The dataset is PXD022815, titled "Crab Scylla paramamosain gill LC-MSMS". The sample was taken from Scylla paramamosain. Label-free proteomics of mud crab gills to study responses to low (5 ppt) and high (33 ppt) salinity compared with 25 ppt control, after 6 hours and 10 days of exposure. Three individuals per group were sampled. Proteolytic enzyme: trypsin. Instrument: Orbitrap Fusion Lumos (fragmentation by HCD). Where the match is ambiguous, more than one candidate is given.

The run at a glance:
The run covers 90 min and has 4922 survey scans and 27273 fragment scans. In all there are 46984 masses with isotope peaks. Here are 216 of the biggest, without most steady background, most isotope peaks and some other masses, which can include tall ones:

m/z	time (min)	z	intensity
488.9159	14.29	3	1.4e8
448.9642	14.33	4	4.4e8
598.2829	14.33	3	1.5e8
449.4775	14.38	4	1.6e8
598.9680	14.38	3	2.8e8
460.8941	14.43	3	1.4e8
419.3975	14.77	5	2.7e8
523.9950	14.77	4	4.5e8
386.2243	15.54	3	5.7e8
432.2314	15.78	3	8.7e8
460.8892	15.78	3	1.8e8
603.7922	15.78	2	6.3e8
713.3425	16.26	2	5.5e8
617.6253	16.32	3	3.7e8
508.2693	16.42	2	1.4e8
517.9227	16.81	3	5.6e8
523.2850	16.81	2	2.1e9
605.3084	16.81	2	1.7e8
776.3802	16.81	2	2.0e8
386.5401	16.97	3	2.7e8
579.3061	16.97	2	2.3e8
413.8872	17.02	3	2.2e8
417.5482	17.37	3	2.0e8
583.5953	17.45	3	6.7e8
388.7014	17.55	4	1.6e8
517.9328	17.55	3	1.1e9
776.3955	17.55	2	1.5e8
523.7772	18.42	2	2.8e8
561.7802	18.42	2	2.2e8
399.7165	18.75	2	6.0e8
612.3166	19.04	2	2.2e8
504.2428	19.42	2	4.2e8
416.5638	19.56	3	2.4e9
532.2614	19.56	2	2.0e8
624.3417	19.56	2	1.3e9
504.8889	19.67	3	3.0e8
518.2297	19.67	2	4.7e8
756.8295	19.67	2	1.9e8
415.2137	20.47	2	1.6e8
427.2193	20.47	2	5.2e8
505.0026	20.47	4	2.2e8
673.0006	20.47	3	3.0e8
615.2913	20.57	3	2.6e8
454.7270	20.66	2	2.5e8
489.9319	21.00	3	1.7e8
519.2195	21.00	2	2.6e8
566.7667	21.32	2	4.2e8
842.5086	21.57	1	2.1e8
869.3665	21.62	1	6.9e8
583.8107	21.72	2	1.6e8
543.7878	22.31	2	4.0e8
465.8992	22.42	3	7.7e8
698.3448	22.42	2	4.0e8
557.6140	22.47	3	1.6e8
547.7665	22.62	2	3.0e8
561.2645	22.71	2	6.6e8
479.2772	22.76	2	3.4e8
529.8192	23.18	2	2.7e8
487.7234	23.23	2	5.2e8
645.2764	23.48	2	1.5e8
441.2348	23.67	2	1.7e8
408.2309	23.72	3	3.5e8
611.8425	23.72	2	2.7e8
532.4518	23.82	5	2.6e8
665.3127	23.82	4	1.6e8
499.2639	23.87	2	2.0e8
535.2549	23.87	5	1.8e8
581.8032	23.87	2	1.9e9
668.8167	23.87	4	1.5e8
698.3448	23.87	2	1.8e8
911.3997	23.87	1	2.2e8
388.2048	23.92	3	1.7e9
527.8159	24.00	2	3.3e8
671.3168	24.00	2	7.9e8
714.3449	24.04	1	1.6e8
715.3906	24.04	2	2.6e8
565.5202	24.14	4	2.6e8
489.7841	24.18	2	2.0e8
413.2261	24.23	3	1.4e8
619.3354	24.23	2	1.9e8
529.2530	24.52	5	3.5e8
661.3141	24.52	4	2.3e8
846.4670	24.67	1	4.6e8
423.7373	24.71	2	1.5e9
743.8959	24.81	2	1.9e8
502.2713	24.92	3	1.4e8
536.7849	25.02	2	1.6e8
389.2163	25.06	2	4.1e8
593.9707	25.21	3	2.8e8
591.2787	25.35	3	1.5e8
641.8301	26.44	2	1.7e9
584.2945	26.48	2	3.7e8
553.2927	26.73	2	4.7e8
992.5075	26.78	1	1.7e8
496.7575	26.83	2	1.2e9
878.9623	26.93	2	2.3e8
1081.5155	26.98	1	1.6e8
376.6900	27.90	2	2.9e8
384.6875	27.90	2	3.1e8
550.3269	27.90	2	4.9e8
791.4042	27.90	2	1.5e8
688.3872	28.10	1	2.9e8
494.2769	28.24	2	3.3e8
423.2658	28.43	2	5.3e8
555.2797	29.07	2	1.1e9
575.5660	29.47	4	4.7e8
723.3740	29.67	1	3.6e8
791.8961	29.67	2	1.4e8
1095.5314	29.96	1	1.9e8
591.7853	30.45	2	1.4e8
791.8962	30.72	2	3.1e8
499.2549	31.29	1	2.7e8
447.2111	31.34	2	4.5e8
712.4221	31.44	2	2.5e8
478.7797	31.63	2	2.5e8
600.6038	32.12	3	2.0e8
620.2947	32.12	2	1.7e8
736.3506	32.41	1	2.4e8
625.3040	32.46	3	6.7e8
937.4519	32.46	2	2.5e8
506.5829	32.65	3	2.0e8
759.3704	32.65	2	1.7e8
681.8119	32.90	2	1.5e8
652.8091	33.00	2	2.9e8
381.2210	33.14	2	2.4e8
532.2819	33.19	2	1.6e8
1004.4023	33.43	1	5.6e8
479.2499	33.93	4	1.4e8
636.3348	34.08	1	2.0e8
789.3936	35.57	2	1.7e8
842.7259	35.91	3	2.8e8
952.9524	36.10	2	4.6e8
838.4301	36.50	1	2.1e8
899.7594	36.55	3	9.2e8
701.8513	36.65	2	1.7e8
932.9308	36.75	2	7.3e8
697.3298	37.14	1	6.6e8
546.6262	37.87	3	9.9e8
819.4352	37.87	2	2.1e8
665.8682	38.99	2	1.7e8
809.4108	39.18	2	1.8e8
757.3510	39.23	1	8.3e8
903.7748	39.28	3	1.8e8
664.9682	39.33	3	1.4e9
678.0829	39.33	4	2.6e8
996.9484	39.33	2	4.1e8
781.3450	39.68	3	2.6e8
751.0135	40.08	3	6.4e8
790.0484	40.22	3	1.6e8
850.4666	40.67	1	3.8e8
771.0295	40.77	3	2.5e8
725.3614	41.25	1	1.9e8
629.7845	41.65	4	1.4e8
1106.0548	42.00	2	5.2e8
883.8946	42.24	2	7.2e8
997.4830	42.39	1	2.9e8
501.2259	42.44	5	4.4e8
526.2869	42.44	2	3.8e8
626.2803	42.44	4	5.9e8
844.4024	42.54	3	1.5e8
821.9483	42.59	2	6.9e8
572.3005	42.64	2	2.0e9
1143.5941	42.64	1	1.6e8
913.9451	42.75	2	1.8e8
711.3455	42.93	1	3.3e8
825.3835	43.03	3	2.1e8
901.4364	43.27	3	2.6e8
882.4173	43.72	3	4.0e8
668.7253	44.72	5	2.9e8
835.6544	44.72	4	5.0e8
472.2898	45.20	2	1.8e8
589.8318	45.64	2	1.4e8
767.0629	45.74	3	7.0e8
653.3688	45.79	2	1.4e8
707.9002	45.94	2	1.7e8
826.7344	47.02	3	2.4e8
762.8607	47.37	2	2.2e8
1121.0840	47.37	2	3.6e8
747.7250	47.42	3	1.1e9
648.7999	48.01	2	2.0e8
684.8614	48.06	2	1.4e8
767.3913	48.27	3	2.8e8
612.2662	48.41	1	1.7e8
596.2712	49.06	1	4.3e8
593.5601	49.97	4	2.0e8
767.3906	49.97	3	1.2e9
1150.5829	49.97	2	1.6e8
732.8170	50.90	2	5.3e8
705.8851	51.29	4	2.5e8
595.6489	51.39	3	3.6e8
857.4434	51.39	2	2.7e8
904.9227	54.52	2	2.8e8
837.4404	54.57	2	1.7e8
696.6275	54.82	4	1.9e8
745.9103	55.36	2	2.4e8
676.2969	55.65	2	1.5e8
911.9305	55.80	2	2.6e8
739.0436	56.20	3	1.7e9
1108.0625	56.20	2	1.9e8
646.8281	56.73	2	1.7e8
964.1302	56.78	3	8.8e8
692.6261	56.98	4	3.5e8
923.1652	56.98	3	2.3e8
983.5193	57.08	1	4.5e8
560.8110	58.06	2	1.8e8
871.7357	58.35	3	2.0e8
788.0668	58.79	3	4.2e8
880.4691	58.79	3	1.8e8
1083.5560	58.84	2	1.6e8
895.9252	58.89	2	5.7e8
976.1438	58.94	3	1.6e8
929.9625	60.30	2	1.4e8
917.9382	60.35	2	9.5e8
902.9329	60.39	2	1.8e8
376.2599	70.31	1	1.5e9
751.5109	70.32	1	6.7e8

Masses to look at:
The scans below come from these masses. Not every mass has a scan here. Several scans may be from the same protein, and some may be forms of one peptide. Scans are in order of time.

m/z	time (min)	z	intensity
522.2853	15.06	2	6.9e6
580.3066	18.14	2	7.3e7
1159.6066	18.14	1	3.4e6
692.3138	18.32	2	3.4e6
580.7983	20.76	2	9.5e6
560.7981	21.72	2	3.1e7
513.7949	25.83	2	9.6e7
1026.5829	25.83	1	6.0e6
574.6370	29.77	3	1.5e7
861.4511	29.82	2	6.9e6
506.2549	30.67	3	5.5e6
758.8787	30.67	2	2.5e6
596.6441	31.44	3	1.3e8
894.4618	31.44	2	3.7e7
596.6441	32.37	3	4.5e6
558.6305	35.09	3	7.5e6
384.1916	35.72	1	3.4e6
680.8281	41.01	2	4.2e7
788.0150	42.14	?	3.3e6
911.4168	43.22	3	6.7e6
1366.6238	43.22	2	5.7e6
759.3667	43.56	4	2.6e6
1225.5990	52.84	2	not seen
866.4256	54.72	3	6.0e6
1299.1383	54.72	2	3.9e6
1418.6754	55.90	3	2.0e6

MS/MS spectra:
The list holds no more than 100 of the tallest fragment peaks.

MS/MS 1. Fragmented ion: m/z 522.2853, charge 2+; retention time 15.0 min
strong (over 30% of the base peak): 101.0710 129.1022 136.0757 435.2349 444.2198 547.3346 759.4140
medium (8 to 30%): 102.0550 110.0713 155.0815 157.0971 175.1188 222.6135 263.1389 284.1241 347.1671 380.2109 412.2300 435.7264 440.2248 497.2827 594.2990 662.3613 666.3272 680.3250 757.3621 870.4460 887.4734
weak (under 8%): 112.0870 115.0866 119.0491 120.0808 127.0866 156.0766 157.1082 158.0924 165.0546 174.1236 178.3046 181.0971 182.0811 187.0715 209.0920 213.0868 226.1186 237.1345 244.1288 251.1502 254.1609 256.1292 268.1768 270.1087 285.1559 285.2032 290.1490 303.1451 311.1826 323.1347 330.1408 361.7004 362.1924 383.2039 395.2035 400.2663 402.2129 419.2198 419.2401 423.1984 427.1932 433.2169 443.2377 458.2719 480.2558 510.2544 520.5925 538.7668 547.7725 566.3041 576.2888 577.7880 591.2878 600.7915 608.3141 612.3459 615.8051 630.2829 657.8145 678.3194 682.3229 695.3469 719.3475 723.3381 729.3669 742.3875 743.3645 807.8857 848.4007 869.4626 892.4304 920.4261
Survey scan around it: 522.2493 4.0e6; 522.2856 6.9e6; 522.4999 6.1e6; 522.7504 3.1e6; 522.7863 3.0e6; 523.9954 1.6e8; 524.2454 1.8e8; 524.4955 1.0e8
Labelled peaks: [(101.07, "imm Q"), (112.09, "imm R-NH3"), (120.08, "imm F"), (129.10, "a2"), (157.10, "b2"), (213.09, "internal-PD"), (226.12, "internal-QP"), (244.13, "internal-DK"), (254.16, "internal-RP"), (263.14, "y2"), (285.16, "b3"), (285.20, "internal-KR"), (380.21, "y6^2+"), (402.21, "y3-NH3"), (419.24, "y3"), (435.23, "y7-H2O^2+"), (435.73, "y7-NH3^2+"), (497.28, "internal-PDKR"), (547.33, "y4"), (662.36, "y5"), (742.39, "y6-NH3"), (759.41, "y6"), (869.46, "y7-H2O"), (870.45, "y7-NH3"), (887.47, "y7")]
Call: GVQPDKRPF
Certainty: 99%
Competing matches: nothing close
From: Cryptocyanin (O3P69_003807, A0AAW0UFM7)

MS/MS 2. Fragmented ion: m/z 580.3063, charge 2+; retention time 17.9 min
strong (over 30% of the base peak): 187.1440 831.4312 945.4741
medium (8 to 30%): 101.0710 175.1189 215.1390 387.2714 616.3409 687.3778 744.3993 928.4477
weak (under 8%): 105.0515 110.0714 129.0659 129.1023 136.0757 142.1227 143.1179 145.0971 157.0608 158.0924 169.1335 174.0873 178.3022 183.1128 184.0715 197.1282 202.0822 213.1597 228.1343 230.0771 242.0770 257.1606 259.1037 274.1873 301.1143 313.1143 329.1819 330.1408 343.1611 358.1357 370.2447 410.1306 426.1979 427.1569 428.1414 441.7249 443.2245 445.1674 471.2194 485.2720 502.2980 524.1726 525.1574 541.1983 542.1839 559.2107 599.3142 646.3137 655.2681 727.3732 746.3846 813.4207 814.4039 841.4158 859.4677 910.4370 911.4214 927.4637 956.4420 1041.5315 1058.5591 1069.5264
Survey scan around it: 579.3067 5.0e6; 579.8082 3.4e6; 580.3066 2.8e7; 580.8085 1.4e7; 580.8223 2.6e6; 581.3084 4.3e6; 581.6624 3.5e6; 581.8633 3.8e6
Labelled peaks: [(101.07, "internal-GA-CO"), (129.07, "internal-GA"), (158.09, "y1-NH3"), (174.09, "internal-NS-CO"), (175.12, "y1"), (184.07, "internal-NS-H2O"), (187.14, "a2"), (197.13, "b2-H2O"), (202.08, "internal-NS"), (213.16, "internal-IV"), (215.14, "b2"), (228.13, "internal-LN"), (230.08, "internal-ND"), (257.16, "y2-NH3"), (259.10, "internal-NSG"), (274.19, "y2"), (301.11, "internal-AND"), (329.18, "b3"), (330.14, "internal-NSGA"), (343.16, "internal-NDI"), (358.14, "internal-GAND"), (370.24, "y3-NH3"), (387.27, "y3"), (485.27, "y4-NH3"), (502.30, "y4"), (599.31, "y5-NH3"), (616.34, "y5"), (687.38, "y6"), (727.37, "y7-NH3"), (744.40, "y7"), (813.42, "y8-H2O"), (814.40, "y8-NH3"), (831.43, "y8"), (927.46, "y9-H2O"), (928.45, "y9-NH3"), (945.47, "y9"), (1041.53, "y10-NH3"), (1058.56, "y10")]
Call: TLNSGANDIVR
Certainty: 99%
Competing matches: nothing close
From: Cryptocyanin (O3P69_003807, A0AAW0UFM7)

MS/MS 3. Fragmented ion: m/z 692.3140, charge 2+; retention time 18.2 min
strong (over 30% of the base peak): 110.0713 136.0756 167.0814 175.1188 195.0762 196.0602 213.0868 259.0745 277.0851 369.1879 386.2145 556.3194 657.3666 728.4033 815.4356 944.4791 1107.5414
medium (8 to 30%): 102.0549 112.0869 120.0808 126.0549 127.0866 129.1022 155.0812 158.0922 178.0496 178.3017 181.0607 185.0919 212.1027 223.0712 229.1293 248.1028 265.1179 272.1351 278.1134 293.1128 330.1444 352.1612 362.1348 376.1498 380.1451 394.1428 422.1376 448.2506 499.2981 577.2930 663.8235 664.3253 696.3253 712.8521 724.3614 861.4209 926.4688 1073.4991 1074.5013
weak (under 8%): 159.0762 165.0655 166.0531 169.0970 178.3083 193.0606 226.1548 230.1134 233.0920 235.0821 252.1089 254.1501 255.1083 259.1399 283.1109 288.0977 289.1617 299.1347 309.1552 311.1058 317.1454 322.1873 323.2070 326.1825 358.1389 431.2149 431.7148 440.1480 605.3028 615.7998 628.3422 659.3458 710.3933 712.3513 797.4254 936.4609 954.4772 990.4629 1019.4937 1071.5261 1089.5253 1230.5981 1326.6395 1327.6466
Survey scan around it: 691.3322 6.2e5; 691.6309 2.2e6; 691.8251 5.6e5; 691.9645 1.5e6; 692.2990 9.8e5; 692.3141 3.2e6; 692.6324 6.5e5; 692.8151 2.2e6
Labelled peaks: [(102.05, "a1"), (112.09, "imm R-NH3"), (136.08, "imm Y"), (158.09, "y1-NH3"), (159.08, "internal-SA"), (175.12, "y1"), (212.10, "internal-PN"), (213.09, "b2-CH4SO"), (230.11, "internal-ATG"), (259.07, "b2-H2O"), (265.12, "internal-YE-CO"), (272.14, "y2-NH3"), (277.09, "b2"), (283.11, "internal-M(ox)Y-CO"), (289.16, "y2"), (293.11, "internal-YE"), (311.11, "internal-M(ox)Y"), (317.15, "internal-SATG"), (362.13, "internal-YES-H2O"), (369.19, "y3-NH3"), (376.15, "b3-CH4SO"), (380.15, "internal-YES"), (386.21, "y3"), (422.14, "b3-H2O"), (440.15, "b3"), (499.30, "y4"), (556.32, "y5"), (657.37, "y6"), (710.39, "y7-H2O"), (728.40, "y7"), (797.43, "y8-H2O"), (815.44, "y8"), (926.47, "y9-H2O"), (944.48, "y9"), (1089.53, "y10-H2O"), (1107.54, "y10")]
Call: EM(ox)YESATGIPNR
Certainty: 99%
Competing matches: nothing close
From: Cryptocyanin (O3P69_003807, A0AAW0UFM7)

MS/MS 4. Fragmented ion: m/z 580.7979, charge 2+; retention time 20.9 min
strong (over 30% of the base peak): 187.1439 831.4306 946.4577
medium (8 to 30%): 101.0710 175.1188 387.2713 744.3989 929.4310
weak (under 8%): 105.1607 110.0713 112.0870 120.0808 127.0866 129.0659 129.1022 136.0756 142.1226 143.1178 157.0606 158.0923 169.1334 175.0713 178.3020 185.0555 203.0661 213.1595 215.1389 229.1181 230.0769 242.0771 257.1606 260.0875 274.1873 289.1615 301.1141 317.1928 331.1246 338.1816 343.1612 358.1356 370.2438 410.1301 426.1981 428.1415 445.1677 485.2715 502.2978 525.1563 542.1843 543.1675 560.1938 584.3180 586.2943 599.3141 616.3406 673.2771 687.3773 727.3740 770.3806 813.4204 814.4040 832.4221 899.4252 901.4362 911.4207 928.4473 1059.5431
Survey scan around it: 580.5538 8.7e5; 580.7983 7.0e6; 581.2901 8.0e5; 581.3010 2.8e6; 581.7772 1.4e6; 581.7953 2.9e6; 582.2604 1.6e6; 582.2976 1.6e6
Relative to scan 2, the neutral mass is about 0.98 Da heavier. Recurring here: that scan's y1, y2, y3, y4, y5, y6, y7 and y8. Moved by the same mass: scan 2's y9 to 946.46, y10 to 1059.54.
Labelled peaks: [(101.07, "internal-GA-CO"), (112.09, "imm R-NH3"), (129.07, "internal-GA"), (158.09, "y1-NH3"), (175.07, "internal-N(deam)S-CO"), (175.12, "y1"), (185.06, "internal-N(deam)S-H2O"), (187.14, "a2"), (203.07, "internal-N(deam)S"), (213.16, "internal-IV"), (215.14, "b2"), (229.12, "internal-LN(deam)"), (230.08, "internal-ND"), (242.08, "internal-N(deam)SG-H2O"), (257.16, "y2-NH3"), (260.09, "internal-N(deam)SG"), (274.19, "y2"), (301.11, "internal-AND"), (331.12, "internal-N(deam)SGA"), (343.16, "internal-NDI"), (358.14, "internal-GAND"), (370.24, "y3-NH3"), (387.27, "y3"), (485.27, "y4-NH3"), (502.30, "y4"), (599.31, "y5-NH3"), (616.34, "y5"), (687.38, "y6"), (727.37, "y7-NH3"), (744.40, "y7"), (813.42, "y8-H2O"), (814.40, "y8-NH3"), (831.43, "y8"), (928.45, "y9-H2O"), (929.43, "y9-NH3"), (946.46, "y9"), (1059.54, "y10")]
Call: TLN(deam)SGANDIVR
Certainty: 99%
Competing matches: nothing close
From: Cryptocyanin (O3P69_003807, A0AAW0UFM7)

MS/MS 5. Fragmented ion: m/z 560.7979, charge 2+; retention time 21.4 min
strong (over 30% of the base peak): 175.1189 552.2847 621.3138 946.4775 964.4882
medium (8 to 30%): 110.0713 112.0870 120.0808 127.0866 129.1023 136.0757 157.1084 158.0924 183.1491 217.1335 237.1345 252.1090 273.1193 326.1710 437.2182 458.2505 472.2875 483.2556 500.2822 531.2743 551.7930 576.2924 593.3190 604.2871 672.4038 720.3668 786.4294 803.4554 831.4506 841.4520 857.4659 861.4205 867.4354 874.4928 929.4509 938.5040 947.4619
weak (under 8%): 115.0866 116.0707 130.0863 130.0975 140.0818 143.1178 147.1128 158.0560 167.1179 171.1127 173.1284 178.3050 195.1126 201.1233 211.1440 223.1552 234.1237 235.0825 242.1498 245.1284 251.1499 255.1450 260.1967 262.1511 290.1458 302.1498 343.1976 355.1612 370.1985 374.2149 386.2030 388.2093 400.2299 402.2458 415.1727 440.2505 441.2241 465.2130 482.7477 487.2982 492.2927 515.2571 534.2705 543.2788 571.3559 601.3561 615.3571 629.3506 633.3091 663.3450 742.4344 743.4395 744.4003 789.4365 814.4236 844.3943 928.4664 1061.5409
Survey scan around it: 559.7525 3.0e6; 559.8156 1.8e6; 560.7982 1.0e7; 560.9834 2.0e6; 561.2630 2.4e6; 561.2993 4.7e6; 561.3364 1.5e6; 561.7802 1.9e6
Labelled peaks: [(112.09, "imm R-NH3"), (120.08, "imm F"), (136.08, "imm Y"), (157.11, "y1-H2O"), (158.09, "y1-NH3"), (175.12, "y1"), (183.15, "internal-PL-CO"), (211.14, "internal-PL"), (217.13, "internal-PF-CO"), (237.13, "b2-NH3"), (245.13, "internal-PF"), (273.12, "y2-NH3"), (290.15, "y2"), (302.15, "internal-PFG"), (326.17, "internal-PLD"), (386.20, "y3-NH3"), (441.22, "b4-NH3"), (458.25, "b4"), (465.21, "internal-PFGY"), (482.75, "y8^2+"), (483.26, "y4-NH3"), (500.28, "y4"), (551.79, "parent-H2O^2+"), (552.28, "parent-NH3^2+"), (593.32, "a5"), (604.29, "b5-NH3"), (621.31, "b5"), (663.35, "y5"), (720.37, "y6"), (803.46, "a7"), (814.42, "b7-NH3"), (831.45, "b7"), (867.44, "y7"), (928.47, "b8-H2O"), (929.45, "b8-NH3"), (946.48, "b8"), (947.46, "y8-NH3"), (964.49, "y8")]
Call: RPFGYPLDR
Certainty: 99%
Competing matches: nothing close
From: Cryptocyanin (O3P69_003807, A0AAW0UFM7)

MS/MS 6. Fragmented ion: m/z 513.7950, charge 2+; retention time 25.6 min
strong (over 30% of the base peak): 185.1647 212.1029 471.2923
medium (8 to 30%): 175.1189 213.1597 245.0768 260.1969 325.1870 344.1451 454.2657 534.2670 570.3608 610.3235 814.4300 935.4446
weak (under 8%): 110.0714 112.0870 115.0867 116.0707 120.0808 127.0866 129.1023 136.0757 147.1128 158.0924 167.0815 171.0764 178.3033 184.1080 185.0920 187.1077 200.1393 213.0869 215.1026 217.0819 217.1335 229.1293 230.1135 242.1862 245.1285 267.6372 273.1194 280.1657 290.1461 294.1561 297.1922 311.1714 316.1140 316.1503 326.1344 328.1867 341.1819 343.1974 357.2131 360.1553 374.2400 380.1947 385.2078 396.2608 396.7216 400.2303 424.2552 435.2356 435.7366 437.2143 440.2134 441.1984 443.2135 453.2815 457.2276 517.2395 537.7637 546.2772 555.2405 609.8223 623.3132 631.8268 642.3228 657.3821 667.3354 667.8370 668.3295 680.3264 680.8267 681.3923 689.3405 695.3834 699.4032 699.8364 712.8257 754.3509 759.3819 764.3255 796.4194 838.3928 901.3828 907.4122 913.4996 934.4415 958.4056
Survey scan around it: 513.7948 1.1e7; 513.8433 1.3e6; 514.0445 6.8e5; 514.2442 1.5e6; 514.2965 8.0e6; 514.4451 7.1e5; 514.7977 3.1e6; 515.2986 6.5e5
Labelled peaks: [(129.10, "y1-H2O"), (147.11, "y1"), (184.11, "internal-PN-CO"), (185.16, "a2"), (187.11, "internal-VD-CO"), (212.10, "internal-PN"), (213.16, "b2"), (215.10, "internal-VD"), (217.08, "internal-DE-CO"), (242.19, "y2-H2O"), (245.08, "internal-DE"), (260.20, "y2"), (311.17, "internal-VPN"), (325.19, "internal-PNI"), (326.13, "internal-VDE-H2O"), (328.19, "b3"), (344.15, "internal-VDE"), (357.21, "y3-NH3"), (374.24, "y3"), (424.26, "internal-VPNI"), (440.21, "internal-EVPN"), (441.20, "internal-DEVP"), (443.21, "internal-VDEV"), (453.28, "y4-H2O"), (454.27, "y4-NH3"), (457.23, "b4"), (471.29, "y4"), (570.36, "y5"), (681.39, "y6-H2O"), (699.40, "y6"), (796.42, "y7-H2O"), (814.43, "y7"), (913.50, "y8")]
Call: IVDEVPNIK
Certainty: 99%
Competing matches: nothing close
From: Cryptocyanin (O3P69_003807, A0AAW0UFM7)

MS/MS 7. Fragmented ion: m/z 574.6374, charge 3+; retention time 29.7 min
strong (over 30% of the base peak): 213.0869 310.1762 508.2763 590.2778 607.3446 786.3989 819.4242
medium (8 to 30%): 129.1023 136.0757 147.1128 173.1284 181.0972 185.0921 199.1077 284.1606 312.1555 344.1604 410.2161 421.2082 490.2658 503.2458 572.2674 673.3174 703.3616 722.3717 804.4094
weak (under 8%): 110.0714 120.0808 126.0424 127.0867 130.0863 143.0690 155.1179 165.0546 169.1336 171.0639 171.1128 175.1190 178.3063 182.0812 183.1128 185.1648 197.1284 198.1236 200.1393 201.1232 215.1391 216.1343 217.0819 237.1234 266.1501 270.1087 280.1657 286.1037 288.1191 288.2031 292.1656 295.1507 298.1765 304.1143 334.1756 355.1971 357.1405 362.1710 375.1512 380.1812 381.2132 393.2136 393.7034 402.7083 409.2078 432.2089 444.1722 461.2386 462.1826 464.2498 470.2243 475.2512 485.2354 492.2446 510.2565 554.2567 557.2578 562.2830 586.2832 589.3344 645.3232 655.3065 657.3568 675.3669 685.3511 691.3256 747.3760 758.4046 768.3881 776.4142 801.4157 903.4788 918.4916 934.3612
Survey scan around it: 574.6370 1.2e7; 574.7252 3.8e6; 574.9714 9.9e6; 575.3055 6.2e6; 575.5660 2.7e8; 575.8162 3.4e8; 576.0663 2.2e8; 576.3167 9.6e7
Labelled peaks: [(129.10, "y1-H2O"), (130.09, "y1-NH3"), (136.08, "imm Y"), (147.11, "y1"), (169.13, "internal-VP-CO"), (173.13, "internal-SI-CO"), (183.11, "internal-SI-H2O"), (185.09, "internal-PD-CO"), (197.13, "internal-VP"), (198.12, "b2-H2O"), (199.11, "b2-NH3"), (201.12, "internal-SI"), (213.09, "internal-PD"), (215.14, "internal-IT"), (216.13, "b2"), (217.08, "internal-SE"), (270.11, "internal-SEA-H2O"), (280.17, "internal-TVP-H2O"), (286.10, "internal-SSE-H2O"), (288.12, "internal-SEA"), (292.17, "y2-H2O"), (298.18, "internal-TVP"), (304.11, "internal-SSE"), (310.18, "y2"), (312.16, "internal-VPD"), (344.16, "internal-PTY-H2O"), (362.17, "internal-PTY"), (375.15, "internal-SSEA"), (393.21, "y3-H2O"), (393.70, "b8-H2O^2+"), (402.71, "b8^2+"), (409.21, "internal-PDVP"), (410.22, "y7^2+"), (432.21, "b4"), (461.24, "internal-VPTY"), (475.25, "a5"), (485.24, "b5-H2O"), (490.27, "y4-H2O"), (503.25, "b5"), (508.28, "y4"), (510.26, "internal-PDVPT"), (562.28, "a6"), (572.27, "b6-H2O"), (589.33, "y5-H2O"), (590.28, "b6"), (607.34, "y5"), (673.32, "internal-PDVPTY"), (675.37, "a7"), (685.35, "b7-H2O"), (703.36, "b7"), (722.37, "y6"), (776.41, "a8"), (786.40, "b8-H2O"), (801.42, "y7-H2O"), (804.41, "b8"), (819.42, "y7"), (903.48, "b9"), (918.49, "y8")]
Call: KSSEASITVPDVPTYK
Certainty: 99%
Competing matches: nothing close
From: Cryptocyanin (O3P69_003807, A0AAW0UFM7)

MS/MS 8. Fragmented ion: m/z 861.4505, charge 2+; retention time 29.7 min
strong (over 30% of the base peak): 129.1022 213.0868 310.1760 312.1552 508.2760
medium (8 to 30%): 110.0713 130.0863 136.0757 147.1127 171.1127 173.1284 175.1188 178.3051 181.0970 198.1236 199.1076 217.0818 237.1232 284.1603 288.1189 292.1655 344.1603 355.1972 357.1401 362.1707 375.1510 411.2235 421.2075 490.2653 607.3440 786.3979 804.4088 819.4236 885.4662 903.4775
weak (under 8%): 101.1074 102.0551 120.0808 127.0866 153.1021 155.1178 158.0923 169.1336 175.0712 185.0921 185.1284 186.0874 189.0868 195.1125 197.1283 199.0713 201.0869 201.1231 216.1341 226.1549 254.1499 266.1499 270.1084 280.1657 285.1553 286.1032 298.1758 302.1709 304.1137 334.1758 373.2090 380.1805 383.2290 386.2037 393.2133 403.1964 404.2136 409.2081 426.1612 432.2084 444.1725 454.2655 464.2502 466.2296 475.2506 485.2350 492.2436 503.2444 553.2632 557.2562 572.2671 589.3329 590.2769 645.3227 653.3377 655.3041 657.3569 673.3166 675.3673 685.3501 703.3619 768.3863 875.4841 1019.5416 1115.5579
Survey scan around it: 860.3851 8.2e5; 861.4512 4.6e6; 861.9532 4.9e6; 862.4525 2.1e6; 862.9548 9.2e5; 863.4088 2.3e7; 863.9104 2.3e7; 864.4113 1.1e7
The same neutral mass as scan 7, in a different charge state and at about the same time. The peaks in common include scan 7's b7, b8, b9, y1, y2, y4, y5 and y7.
Labelled peaks: [(101.11, "a1"), (102.06, "imm E"), (129.10, "y1-H2O"), (130.09, "y1-NH3"), (136.08, "imm Y"), (147.11, "y1"), (169.13, "internal-VP-CO"), (173.13, "internal-SI-CO"), (175.07, "internal-SS"), (185.09, "internal-PD-CO"), (189.09, "internal-SE-CO"), (197.13, "internal-VP"), (198.12, "b2-H2O"), (199.07, "internal-SE-H2O"), (199.11, "b2-NH3"), (201.09, "internal-EA"), (201.12, "internal-SI"), (213.09, "internal-PD"), (216.13, "b2"), (217.08, "internal-SE"), (270.11, "internal-SEA-H2O"), (280.17, "internal-TVP-H2O"), (284.16, "internal-SIT-H2O"), (285.16, "b3-H2O"), (286.10, "internal-SSE-H2O"), (288.12, "internal-SEA"), (292.17, "y2-H2O"), (298.18, "internal-TVP"), (302.17, "internal-SIT"), (304.11, "internal-SSE"), (310.18, "y2"), (312.16, "internal-VPD"), (344.16, "internal-PTY-H2O"), (362.17, "internal-PTY"), (373.21, "internal-ASIT"), (375.15, "internal-SSEA"), (393.21, "y3-H2O"), (404.21, "a4"), (409.21, "internal-PDVP"), (411.22, "y3"), (432.21, "b4"), (475.25, "a5"), (485.24, "b5-H2O"), (490.27, "y4-H2O"), (503.24, "b5"), (508.28, "y4"), (572.27, "b6-H2O"), (589.33, "y5-H2O"), (590.28, "b6"), (607.34, "y5"), (673.32, "internal-PDVPTY"), (675.37, "a7"), (685.35, "b7-H2O"), (703.36, "b7"), (786.40, "b8-H2O"), (804.41, "b8"), (819.42, "y7"), (875.48, "a9"), (885.47, "b9-H2O"), (903.48, "b9"), (1019.54, "y9"), (1115.56, "b11")]
Call: KSSEASITVPDVPTYK
Certainty: 99%
Competing matches: nothing close
From: Cryptocyanin (O3P69_003807, A0AAW0UFM7)

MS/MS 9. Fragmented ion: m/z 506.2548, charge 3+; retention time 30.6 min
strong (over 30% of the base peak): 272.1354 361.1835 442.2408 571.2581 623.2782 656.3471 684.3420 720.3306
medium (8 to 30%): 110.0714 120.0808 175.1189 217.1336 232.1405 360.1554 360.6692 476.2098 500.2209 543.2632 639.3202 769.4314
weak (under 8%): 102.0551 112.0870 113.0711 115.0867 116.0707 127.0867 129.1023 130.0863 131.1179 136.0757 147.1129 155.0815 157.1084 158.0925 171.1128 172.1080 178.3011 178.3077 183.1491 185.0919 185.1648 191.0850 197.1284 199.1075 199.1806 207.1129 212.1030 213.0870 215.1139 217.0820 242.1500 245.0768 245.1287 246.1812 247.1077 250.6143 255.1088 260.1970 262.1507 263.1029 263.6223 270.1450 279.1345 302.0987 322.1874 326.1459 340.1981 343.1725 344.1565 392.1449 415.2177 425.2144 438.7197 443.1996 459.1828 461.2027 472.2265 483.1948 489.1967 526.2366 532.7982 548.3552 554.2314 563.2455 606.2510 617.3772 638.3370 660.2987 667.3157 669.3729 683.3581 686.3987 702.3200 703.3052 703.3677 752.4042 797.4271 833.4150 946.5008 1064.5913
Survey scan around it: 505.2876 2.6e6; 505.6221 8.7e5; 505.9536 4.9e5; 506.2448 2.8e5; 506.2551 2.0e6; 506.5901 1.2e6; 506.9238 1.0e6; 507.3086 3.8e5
Labelled peaks: [(102.06, "imm E"), (112.09, "imm R-NH3"), (120.08, "imm F"), (157.11, "y1-H2O"), (158.09, "y1-NH3"), (175.12, "y1"), (215.11, "y2-NH3"), (217.08, "internal-DE-CO"), (217.13, "internal-PF-CO"), (232.14, "y2"), (242.15, "internal-GAI"), (245.08, "internal-DE"), (245.13, "internal-PF"), (250.61, "b5^2+"), (255.11, "b2-NH3"), (263.10, "internal-FD"), (272.14, "b2"), (302.10, "internal-DEG"), (343.17, "y3-H2O"), (344.16, "y3-NH3"), (360.16, "internal-PFD"), (360.67, "y6^2+"), (361.18, "y3"), (392.14, "internal-FDE"), (443.20, "b4"), (459.18, "y4-NH3"), (472.23, "a5"), (476.21, "y4"), (483.19, "b5-NH3"), (489.20, "internal-PFDE"), (500.22, "b5"), (543.26, "a6"), (554.23, "b6-NH3"), (571.26, "b6"), (606.25, "y5-NH3"), (623.28, "y5"), (656.35, "a7"), (667.32, "b7-NH3"), (684.34, "b7"), (702.32, "y6-H2O"), (703.31, "y6-NH3"), (720.33, "y6"), (769.43, "a8"), (797.43, "b8"), (833.42, "y7"), (946.50, "y8")]
Call: RDGNGAIIPFDEGR
Certainty: 99%
Competing matches: nothing close
From: Cryptocyanin (O3P69_003807, A0AAW0UFM7)

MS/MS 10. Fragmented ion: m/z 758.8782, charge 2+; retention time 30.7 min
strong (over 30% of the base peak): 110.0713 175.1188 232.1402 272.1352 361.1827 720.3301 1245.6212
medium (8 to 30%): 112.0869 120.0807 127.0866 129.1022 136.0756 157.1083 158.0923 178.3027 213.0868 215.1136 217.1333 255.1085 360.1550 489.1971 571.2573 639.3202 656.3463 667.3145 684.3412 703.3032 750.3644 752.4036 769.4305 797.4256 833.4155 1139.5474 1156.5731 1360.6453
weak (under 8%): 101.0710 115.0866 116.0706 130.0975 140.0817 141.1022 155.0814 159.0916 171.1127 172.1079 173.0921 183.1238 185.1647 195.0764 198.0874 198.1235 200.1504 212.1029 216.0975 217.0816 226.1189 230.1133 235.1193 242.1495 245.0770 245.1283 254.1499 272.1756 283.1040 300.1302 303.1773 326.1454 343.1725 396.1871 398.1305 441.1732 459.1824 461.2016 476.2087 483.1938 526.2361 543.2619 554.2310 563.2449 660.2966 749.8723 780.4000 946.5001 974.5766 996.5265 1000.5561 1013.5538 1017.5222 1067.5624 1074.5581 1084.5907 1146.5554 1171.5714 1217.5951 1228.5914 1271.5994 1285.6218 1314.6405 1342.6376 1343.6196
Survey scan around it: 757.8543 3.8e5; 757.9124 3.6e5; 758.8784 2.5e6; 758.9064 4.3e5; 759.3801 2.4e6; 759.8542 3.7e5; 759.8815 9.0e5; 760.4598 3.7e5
The same neutral mass as scan 9, at another charge and at about the same time. Recurring here: scan 9's b8, y1, y2, y3, y4, y6, y7 and y8.
Labelled peaks: [(112.09, "imm R-NH3"), (120.08, "imm F"), (157.11, "y1-H2O"), (158.09, "y1-NH3"), (175.12, "y1"), (215.11, "y2-NH3"), (217.08, "internal-DE-CO"), (217.13, "internal-PF-CO"), (232.14, "y2"), (242.15, "internal-GAI"), (245.08, "internal-DE"), (245.13, "internal-PF"), (255.11, "b2-NH3"), (272.14, "b2"), (300.13, "internal-GNGA"), (343.17, "y3-H2O"), (360.16, "internal-PFD"), (361.18, "y3"), (459.18, "y4-NH3"), (476.21, "y4"), (483.19, "b5-NH3"), (489.20, "internal-PFDE"), (543.26, "a6"), (554.23, "b6-NH3"), (571.26, "b6"), (656.35, "a7"), (667.31, "b7-NH3"), (684.34, "b7"), (703.30, "y6-NH3"), (720.33, "y6"), (749.87, "parent-H2O^2+"), (750.36, "parent-NH3^2+"), (769.43, "a8"), (780.40, "b8-NH3"), (797.43, "b8"), (833.42, "y7"), (946.50, "y8"), (1074.56, "y10"), (1139.55, "b11-NH3"), (1156.57, "b11"), (1171.57, "y11-NH3"), (1228.59, "y12-NH3"), (1245.62, "y12"), (1285.62, "b12"), (1314.64, "a13"), (1342.64, "b13"), (1343.62, "y13-NH3"), (1360.65, "y13")]
Call: RDGNGAIIPFDEGR
Certainty: 99%
Competing matches: nothing close
From: Cryptocyanin (O3P69_003807, A0AAW0UFM7)

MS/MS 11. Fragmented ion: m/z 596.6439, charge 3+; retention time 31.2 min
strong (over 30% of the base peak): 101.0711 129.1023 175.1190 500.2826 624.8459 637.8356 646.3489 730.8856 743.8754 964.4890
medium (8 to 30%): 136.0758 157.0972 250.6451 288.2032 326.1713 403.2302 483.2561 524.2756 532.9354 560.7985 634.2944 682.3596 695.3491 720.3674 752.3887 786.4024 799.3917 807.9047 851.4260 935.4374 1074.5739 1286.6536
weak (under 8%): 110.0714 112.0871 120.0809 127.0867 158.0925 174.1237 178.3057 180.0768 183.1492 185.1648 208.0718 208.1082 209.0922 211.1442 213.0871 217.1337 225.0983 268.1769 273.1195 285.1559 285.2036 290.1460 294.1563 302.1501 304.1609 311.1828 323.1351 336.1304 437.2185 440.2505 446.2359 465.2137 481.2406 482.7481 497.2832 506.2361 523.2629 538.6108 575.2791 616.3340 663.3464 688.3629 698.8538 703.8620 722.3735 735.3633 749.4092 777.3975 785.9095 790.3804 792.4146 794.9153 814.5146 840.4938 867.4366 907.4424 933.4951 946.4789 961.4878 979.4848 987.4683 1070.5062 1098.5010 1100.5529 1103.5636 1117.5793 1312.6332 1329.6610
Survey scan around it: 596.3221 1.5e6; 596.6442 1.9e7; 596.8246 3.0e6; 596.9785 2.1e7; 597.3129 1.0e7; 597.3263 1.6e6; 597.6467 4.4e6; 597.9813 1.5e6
Against scan 5, this peptide measures about 667.33 Da heavier. The peaks in common include that scan's y1, y2, y4, y5, y6, y7, y8 and y8^2+.
Labelled peaks: [(101.07, "imm Q"), (112.09, "imm R-NH3"), (120.08, "imm F"), (129.10, "a2"), (136.08, "imm Y"), (157.10, "b2"), (158.09, "y1-NH3"), (175.12, "y1"), (183.15, "internal-PL-CO"), (211.14, "internal-PL"), (213.09, "internal-PD"), (250.65, "y4^2+"), (273.12, "y2-NH3"), (285.16, "b3"), (290.15, "y2"), (302.15, "internal-PFG"), (326.17, "internal-PLD"), (403.23, "y3"), (465.21, "internal-PFGY"), (482.75, "y8^2+"), (483.26, "y4-NH3"), (500.28, "y4"), (560.80, "y9^2+"), (637.84, "y10-NH3^2+"), (646.35, "y10^2+"), (663.35, "y5"), (695.35, "y11-NH3^2+"), (703.86, "y11^2+"), (720.37, "y6"), (743.88, "y12-NH3^2+"), (752.39, "y12^2+"), (807.90, "y13-NH3^2+"), (867.44, "y7"), (946.48, "y8-H2O"), (964.49, "y8"), (1103.56, "y9-NH3")]
Call: GVQPDK(carb)RPFGYPLDR
Certainty: 90%
Competing matches: nothing close
From: Cryptocyanin (O3P69_003807, A0AAW0UFM7)

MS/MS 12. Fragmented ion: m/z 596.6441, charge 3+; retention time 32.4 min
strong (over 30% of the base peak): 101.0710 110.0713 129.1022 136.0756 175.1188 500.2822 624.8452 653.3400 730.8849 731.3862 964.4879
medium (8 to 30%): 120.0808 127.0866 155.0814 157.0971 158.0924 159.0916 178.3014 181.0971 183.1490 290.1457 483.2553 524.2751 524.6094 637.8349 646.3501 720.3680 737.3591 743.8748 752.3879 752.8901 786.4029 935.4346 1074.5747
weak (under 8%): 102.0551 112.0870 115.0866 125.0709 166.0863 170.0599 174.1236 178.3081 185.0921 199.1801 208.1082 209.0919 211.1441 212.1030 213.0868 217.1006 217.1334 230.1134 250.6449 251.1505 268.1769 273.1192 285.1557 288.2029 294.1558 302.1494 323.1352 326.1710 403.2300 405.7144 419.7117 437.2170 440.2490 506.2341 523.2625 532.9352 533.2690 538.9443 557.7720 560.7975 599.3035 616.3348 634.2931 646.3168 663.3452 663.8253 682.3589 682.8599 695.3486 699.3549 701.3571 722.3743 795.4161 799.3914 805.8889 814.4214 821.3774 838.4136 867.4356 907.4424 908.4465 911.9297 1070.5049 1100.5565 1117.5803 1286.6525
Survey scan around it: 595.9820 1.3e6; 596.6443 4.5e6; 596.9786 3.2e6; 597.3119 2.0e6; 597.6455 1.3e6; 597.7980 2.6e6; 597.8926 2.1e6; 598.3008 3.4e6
Same precursor as scan 11. The peaks in common include that scan's y4^2+, y5, y6, y7, y8, y9^2+, y10^2+ and y12^2+.
Labelled peaks: [(101.07, "imm Q"), (112.09, "imm R-NH3"), (120.08, "imm F"), (129.10, "a2"), (136.08, "imm Y"), (157.10, "b2"), (158.09, "y1-NH3"), (175.12, "y1"), (183.15, "internal-PL-CO"), (185.09, "internal-PD-CO"), (211.14, "internal-PL"), (213.09, "internal-PD"), (250.64, "y4^2+"), (273.12, "y2-NH3"), (285.16, "b3"), (290.15, "y2"), (302.15, "internal-PFG"), (326.17, "internal-PLD"), (403.23, "y3"), (483.26, "y4-NH3"), (500.28, "y4"), (560.80, "y9^2+"), (637.83, "y10-NH3^2+"), (646.32, "y5-NH3"), (646.35, "y10^2+"), (663.35, "y5"), (695.35, "y11-NH3^2+"), (720.37, "y6"), (743.87, "y12-NH3^2+"), (752.39, "y12^2+"), (752.89, "y12^2+ iso1"), (867.44, "y7"), (964.49, "y8")]
Call: GVQPDK(carb)RPFGYPLDR
Certainty: 75%
Competing matches: nothing close
From: Cryptocyanin (O3P69_003807, A0AAW0UFM7), if the peptide is right

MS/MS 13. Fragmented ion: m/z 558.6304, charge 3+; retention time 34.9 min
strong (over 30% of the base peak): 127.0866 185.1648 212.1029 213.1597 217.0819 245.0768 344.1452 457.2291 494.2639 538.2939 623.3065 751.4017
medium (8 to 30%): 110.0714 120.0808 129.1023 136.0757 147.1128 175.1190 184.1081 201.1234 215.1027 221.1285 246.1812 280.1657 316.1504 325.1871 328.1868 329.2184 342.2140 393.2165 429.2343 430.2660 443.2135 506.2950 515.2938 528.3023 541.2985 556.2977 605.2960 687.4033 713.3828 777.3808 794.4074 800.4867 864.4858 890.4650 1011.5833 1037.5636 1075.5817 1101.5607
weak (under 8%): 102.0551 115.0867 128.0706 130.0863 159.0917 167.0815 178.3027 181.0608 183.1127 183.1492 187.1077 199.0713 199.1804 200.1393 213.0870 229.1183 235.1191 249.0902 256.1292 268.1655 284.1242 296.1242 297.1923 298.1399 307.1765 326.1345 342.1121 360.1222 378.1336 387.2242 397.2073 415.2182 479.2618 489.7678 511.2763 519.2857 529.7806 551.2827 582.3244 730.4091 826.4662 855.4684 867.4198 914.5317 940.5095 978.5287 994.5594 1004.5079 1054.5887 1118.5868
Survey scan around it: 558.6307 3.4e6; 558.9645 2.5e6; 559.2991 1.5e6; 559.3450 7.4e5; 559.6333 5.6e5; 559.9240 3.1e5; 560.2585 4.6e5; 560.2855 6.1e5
Labelled peaks: none
Call: none found

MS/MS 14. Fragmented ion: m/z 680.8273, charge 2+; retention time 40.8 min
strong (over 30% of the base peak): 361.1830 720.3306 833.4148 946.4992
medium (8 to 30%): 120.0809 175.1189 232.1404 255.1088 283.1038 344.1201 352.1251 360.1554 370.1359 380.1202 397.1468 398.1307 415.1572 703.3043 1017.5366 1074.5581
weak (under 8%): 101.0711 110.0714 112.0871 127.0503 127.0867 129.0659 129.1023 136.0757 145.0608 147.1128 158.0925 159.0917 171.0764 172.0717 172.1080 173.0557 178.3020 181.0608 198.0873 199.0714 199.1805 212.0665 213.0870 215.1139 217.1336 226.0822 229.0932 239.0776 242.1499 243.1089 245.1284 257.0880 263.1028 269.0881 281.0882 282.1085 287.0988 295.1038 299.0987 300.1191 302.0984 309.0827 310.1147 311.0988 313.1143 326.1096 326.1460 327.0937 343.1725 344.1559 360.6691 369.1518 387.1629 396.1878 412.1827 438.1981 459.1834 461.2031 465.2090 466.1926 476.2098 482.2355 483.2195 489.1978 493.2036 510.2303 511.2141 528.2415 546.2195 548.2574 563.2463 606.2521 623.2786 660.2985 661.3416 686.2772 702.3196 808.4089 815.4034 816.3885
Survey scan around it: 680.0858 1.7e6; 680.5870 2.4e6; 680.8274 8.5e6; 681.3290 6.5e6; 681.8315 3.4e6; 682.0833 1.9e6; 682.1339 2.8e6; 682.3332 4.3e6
Compared with scan 10, the neutral mass is about 156.10 Da lighter. Shared peaks include that scan's y1, y2, y3, y4, y6, y7, y8 and y10. Moved by the same mass: that scan's b6 to 415.16 (b5 here), b7 to 528.24 (b6 here).
Labelled peaks: [(101.07, "internal-GA-CO"), (112.09, "imm R-NH3"), (120.08, "imm F"), (129.07, "internal-GA"), (145.06, "a2"), (158.09, "y1-NH3"), (172.07, "internal-GN"), (173.06, "b2"), (175.12, "y1"), (215.11, "y2-NH3"), (217.13, "internal-PF-CO"), (229.09, "internal-GNG"), (232.14, "y2"), (242.15, "internal-GAI"), (243.11, "internal-NGA"), (245.13, "internal-PF"), (263.10, "internal-FD"), (269.09, "b3-H2O"), (287.10, "b3"), (302.10, "internal-DEG"), (326.11, "b4-H2O"), (327.09, "b4-NH3"), (343.17, "y3-H2O"), (344.12, "b4"), (344.16, "y3-NH3"), (360.16, "internal-PFD"), (360.67, "y6^2+"), (361.18, "y3"), (387.16, "a5"), (397.15, "b5-H2O"), (398.13, "b5-NH3"), (415.16, "b5"), (459.18, "y4-NH3"), (476.21, "y4"), (489.20, "internal-PFDE"), (510.23, "b6-H2O"), (511.21, "b6-NH3"), (528.24, "b6"), (546.22, "internal-PFDEG"), (606.25, "y5-NH3"), (623.28, "y5"), (702.32, "y6-H2O"), (703.30, "y6-NH3"), (720.33, "y6"), (815.40, "y7-H2O"), (816.39, "y7-NH3"), (833.41, "y7"), (946.50, "y8"), (1017.54, "y9"), (1074.56, "y10")]
Call: DGNGAIIPFDEGR
Certainty: 99%
Competing matches: nothing close
From: Cryptocyanin (O3P69_003807, A0AAW0UFM7)

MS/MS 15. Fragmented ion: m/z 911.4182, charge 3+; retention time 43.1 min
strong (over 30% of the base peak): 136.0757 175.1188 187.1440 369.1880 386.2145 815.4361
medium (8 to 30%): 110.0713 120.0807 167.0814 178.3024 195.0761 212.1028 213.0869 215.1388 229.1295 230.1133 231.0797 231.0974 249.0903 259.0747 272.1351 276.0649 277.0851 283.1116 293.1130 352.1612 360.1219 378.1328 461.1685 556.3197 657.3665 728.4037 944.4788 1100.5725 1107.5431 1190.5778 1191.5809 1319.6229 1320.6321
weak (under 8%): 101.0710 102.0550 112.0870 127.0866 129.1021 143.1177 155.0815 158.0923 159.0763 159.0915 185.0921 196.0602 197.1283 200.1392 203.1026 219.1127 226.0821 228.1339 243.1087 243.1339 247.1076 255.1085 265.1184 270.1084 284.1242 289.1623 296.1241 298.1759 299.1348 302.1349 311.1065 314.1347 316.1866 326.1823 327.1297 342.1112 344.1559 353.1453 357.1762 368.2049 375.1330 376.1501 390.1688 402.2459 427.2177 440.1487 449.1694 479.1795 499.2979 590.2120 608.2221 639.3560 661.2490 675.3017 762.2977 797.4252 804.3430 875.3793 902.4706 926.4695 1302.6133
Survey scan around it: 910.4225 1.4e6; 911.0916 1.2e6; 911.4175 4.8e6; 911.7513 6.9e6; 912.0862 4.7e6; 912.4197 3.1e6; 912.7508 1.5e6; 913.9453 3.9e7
Against scan 3, the neutral mass is about 1348.62 Da heavier. Shared peaks include that scan's y3, y4, y5, y6, y7, y8, y9 and y10.
Labelled peaks: [(101.07, "imm Q"), (102.06, "imm E"), (112.09, "imm R-NH3"), (136.08, "imm Y"), (158.09, "y1-NH3"), (159.08, "internal-SA"), (175.12, "y1"), (187.14, "a2"), (197.13, "b2-H2O"), (200.14, "internal-NL-CO"), (203.10, "internal-TE-CO"), (212.10, "internal-PN"), (213.09, "internal-TE-H2O"), (215.14, "b2"), (228.13, "internal-NL"), (230.11, "internal-TQ"), (231.08, "internal-M(ox)T-H2O"), (231.10, "internal-TE"), (243.11, "internal-QN"), (243.13, "internal-LE"), (249.09, "internal-M(ox)T"), (259.07, "internal-EM(ox)-H2O"), (265.12, "internal-YE-CO"), (272.14, "y2-NH3"), (277.09, "internal-EM(ox)"), (283.11, "internal-M(ox)Y-CO"), (284.12, "internal-TEA-H2O"), (289.16, "y2"), (293.11, "internal-YE"), (298.18, "b3-H2O"), (302.13, "internal-TEA"), (311.11, "internal-M(ox)Y"), (316.19, "b3"), (344.16, "internal-TQN"), (357.18, "internal-NLE"), (360.12, "internal-TEM(ox)-H2O"), (368.20, "y3-H2O"), (369.19, "y3-NH3"), (378.13, "internal-TEM(ox)"), (386.21, "y3"), (390.17, "internal-LEM(ox)"), (427.22, "b4-H2O"), (440.15, "internal-EM(ox)Y"), (449.17, "internal-M(ox)TEA"), (479.18, "internal-TEM(ox)T"), (499.30, "y4"), (556.32, "y5"), (639.36, "y6-H2O"), (657.37, "y6"), (675.30, "b6-H2O"), (728.40, "y7"), (797.43, "y8-H2O"), (804.34, "b7-H2O"), (815.44, "y8"), (875.38, "b8-H2O"), (926.47, "y9-H2O"), (944.48, "y9"), (1107.54, "y10"), (1190.58, "y11-CH4SO"), (1191.58, "y11-CH4SO iso1"), (1319.62, "y12-CH4SO"), (1320.63, "y12-CH4SO iso1")]
Call: TLTEM(ox)TEATQNLEM(ox)YESATGIPNR
Certainty: 99%
Competing matches: nothing close
From: Cryptocyanin (O3P69_003807, A0AAW0UFM7)

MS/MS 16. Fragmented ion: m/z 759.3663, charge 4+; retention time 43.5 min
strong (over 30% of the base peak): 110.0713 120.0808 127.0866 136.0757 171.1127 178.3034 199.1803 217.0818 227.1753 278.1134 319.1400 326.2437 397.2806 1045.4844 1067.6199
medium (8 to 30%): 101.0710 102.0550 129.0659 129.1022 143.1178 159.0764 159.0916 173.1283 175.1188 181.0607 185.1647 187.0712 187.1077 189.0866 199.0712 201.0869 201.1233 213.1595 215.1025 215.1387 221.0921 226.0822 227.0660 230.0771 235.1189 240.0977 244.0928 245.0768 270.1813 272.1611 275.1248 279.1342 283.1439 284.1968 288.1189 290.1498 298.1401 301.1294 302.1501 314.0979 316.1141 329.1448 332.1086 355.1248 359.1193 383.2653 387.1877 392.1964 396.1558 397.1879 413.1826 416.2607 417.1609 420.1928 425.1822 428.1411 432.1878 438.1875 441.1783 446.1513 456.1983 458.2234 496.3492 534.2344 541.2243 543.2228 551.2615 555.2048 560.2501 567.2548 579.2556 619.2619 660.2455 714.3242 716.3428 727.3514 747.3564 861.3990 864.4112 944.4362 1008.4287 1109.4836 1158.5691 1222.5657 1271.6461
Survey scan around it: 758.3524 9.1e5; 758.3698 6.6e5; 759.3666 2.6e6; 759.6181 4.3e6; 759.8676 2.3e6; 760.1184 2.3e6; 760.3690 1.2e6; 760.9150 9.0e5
Labelled peaks: [(101.07, "imm Q"), (102.06, "imm E"), (110.07, "imm H"), (136.08, "imm Y"), (199.18, "a2"), (227.18, "b2"), (270.18, "internal-VAV"), (272.16, "internal-AVT"), (284.20, "internal-LVA"), (288.12, "internal-TDA"), (301.13, "y2-H2O"), (314.10, "internal-DES-H2O"), (316.11, "internal-DAE"), (319.14, "y2"), (326.24, "b3"), (329.14, "internal-AEQ"), (332.11, "internal-DES"), (359.12, "internal-NDE"), (383.27, "internal-LVAV"), (387.19, "internal-AVTD"), (397.28, "b4"), (417.16, "internal-TDAE"), (438.19, "y3-H2O"), (446.15, "internal-NDES"), (456.20, "y3"), (496.35, "b5"), (619.26, "y4"), (747.36, "y5"), (861.40, "y6"), (944.44, "y7-CH4SO"), (1008.43, "y7"), (1045.48, "y8-CH4SO"), (1109.48, "y8"), (1158.57, "y9-CH4SO"), (1222.57, "y9"), (1271.65, "y10-CH4SO")]
Call: LLVAVTDAEQDVNDESIITM(ox)NKYHHY
Certainty: 90%
Competing matches: nothing close
From: Cryptocyanin (O3P69_003807, A0AAW0UFM7)

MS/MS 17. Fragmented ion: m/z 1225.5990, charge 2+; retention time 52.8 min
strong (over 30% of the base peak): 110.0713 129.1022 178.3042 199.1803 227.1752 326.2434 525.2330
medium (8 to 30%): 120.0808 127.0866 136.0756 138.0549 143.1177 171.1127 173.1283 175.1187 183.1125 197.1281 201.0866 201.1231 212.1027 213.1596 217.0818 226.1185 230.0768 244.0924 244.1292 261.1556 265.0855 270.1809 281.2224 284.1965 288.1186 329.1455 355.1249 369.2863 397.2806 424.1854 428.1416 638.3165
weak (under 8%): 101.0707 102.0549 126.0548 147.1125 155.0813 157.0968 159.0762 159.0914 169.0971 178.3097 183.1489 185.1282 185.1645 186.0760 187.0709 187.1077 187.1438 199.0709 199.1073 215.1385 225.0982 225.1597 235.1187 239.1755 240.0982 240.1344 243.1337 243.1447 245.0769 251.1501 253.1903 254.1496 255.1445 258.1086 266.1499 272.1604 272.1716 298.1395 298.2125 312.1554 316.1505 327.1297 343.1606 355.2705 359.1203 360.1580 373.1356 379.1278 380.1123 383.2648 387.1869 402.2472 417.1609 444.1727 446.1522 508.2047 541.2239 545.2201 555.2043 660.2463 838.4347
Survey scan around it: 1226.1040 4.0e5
Labelled peaks: [(101.07, "imm Q"), (102.05, "imm E"), (129.10, "y1-H2O"), (147.11, "y1"), (199.18, "a2"), (227.18, "b2"), (243.14, "y2-H2O"), (244.13, "y2-NH3"), (254.15, "internal-AVT-H2O"), (261.16, "y2"), (270.18, "internal-VAV"), (272.16, "internal-AVT"), (284.20, "internal-LVA"), (288.12, "internal-TDA"), (298.14, "internal-VTD-H2O"), (316.15, "internal-VTD"), (326.24, "b3"), (329.15, "internal-AEQ"), (343.16, "internal-QDV"), (355.12, "internal-EQD-H2O"), (359.12, "internal-NDE"), (369.29, "a4"), (373.14, "internal-EQD"), (379.13, "internal-TM(diox)N"), (383.26, "internal-LVAV"), (387.19, "internal-AVTD"), (397.28, "b4"), (417.16, "internal-TDAE"), (424.19, "y3"), (444.17, "internal-DAEQ"), (446.15, "internal-NDES"), (508.20, "y4-NH3"), (525.23, "y4"), (638.32, "y5"), (838.43, "y7")]
Call: LLVAVTDAEQDVNDESIITM(diox)NK
Certainty: 40%
Competing matches: nothing close
From: Cryptocyanin (O3P69_003807, A0AAW0UFM7), if the peptide is right

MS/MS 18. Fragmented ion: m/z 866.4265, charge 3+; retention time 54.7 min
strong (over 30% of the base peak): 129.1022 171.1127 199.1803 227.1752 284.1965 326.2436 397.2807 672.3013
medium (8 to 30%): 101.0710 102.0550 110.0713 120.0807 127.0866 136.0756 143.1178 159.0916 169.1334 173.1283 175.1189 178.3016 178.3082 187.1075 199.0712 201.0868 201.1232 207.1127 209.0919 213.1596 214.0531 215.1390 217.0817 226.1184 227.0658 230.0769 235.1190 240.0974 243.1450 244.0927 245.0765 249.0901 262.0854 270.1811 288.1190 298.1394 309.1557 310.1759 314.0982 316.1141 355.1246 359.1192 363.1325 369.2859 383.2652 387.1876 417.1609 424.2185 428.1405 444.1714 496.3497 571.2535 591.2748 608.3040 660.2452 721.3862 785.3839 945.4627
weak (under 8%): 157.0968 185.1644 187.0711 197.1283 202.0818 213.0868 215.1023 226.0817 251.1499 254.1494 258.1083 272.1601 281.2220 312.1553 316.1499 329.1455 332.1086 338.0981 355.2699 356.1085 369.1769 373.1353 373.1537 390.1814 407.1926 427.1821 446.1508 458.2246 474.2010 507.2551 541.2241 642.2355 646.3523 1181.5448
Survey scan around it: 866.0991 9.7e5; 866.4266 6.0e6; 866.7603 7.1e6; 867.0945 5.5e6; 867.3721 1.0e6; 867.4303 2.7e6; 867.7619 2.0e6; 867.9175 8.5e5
Relative to scan 16, this peptide measures about 437.18 Da lighter. Shared peaks include that scan's b2, b3, b4 and b5. Shifted by that mass: scan 16's y5 to 310.18 (y2 here), y6 to 424.22 (y3 here), y7 to 571.25 (y4 here), y8 to 672.30 (y5 here), y9 to 785.38 (y6 here).
Labelled peaks: [(101.07, "imm Q"), (102.06, "imm E"), (136.08, "imm Y"), (199.18, "a2"), (227.18, "b2"), (254.15, "internal-AVT-H2O"), (270.18, "internal-VAV"), (272.16, "internal-AVT"), (284.20, "internal-LVA"), (288.12, "internal-TDA"), (298.14, "internal-VTD-H2O"), (310.18, "y2"), (314.10, "internal-DES-H2O"), (316.11, "internal-DAE"), (316.15, "internal-VTD"), (326.24, "b3"), (329.15, "internal-AEQ"), (332.11, "internal-DES"), (355.12, "internal-EQD-H2O"), (359.12, "internal-NDE"), (363.13, "internal-TM(ox)N"), (369.29, "a4"), (373.14, "internal-EQD"), (383.27, "internal-LVAV"), (387.19, "internal-AVTD"), (390.18, "internal-M(ox)NK"), (397.28, "b4"), (407.19, "y3-NH3"), (417.16, "internal-TDAE"), (424.22, "y3"), (444.17, "internal-DAEQ"), (446.15, "internal-NDES"), (496.35, "b5"), (507.26, "y4-CH4SO"), (571.25, "y4"), (608.30, "y5-CH4SO"), (672.30, "y5"), (721.39, "y6-CH4SO"), (785.38, "y6")]
Call: LLVAVTDAEQDVNDESIITM(ox)NKY
Certainty: 90%
Competing matches: nothing close
From: Cryptocyanin (O3P69_003807, A0AAW0UFM7)

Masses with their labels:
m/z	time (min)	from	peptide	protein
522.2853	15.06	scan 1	GVQPDKRPF	Cryptocyanin (A0AAW0UFM7)
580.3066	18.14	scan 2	TLNSGANDIVR	Cryptocyanin (A0AAW0UFM7)
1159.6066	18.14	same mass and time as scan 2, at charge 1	TLNSGANDIVR	Cryptocyanin (A0AAW0UFM7)
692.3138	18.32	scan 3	EM(ox)YESATGIPNR	Cryptocyanin (A0AAW0UFM7)
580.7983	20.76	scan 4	TLN(deam)SGANDIVR	Cryptocyanin (A0AAW0UFM7)
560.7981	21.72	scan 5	RPFGYPLDR	Cryptocyanin (A0AAW0UFM7)
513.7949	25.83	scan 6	IVDEVPNIK	Cryptocyanin (A0AAW0UFM7)
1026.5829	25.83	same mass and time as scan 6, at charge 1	IVDEVPNIK	Cryptocyanin (A0AAW0UFM7)
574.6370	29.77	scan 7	KSSEASITVPDVPTYK	Cryptocyanin (A0AAW0UFM7)
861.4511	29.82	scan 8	KSSEASITVPDVPTYK	Cryptocyanin (A0AAW0UFM7)
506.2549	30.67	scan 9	RDGNGAIIPFDEGR	Cryptocyanin (A0AAW0UFM7)
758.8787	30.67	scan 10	RDGNGAIIPFDEGR	Cryptocyanin (A0AAW0UFM7)
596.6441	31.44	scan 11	GVQPDK(carb)RPFGYPLDR	Cryptocyanin (A0AAW0UFM7)
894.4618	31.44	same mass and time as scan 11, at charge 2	GVQPDK(carb)RPFGYPLDR	Cryptocyanin (A0AAW0UFM7)
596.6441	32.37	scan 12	GVQPDK(carb)RPFGYPLDR (uncertain)	Cryptocyanin (A0AAW0UFM7), if the peptide is right
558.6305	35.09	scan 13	unknown	-
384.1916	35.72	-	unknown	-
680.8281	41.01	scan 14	DGNGAIIPFDEGR	Cryptocyanin (A0AAW0UFM7)
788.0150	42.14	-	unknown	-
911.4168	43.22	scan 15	TLTEM(ox)TEATQNLEM(ox)YESATGIPNR	Cryptocyanin (A0AAW0UFM7)
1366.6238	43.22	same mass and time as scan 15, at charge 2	TLTEM(ox)TEATQNLEM(ox)YESATGIPNR	Cryptocyanin (A0AAW0UFM7)
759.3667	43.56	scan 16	LLVAVTDAEQDVNDESIITM(ox)NKYHHY	Cryptocyanin (A0AAW0UFM7)
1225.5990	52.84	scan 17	LLVAVTDAEQDVNDESIITM(diox)NK (only a guess)	Cryptocyanin (A0AAW0UFM7), if the peptide is right
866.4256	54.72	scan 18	LLVAVTDAEQDVNDESIITM(ox)NKY	Cryptocyanin (A0AAW0UFM7)
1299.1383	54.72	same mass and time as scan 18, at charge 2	LLVAVTDAEQDVNDESIITM(ox)NKY	Cryptocyanin (A0AAW0UFM7)
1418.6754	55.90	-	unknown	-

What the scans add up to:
- Scans 1, 2, 3, 4, 5, 6, 7, 8, 9, 10, 11, 14, 15, 16 and 18: 12 peptides of Cryptocyanin (O3P69_003807, A0AAW0UFM7). These scans cover residues 528-541, 553-603, 618-643, 647-661 and 668-676 of its 694 residues. Scans 12 and 17 may belong here too.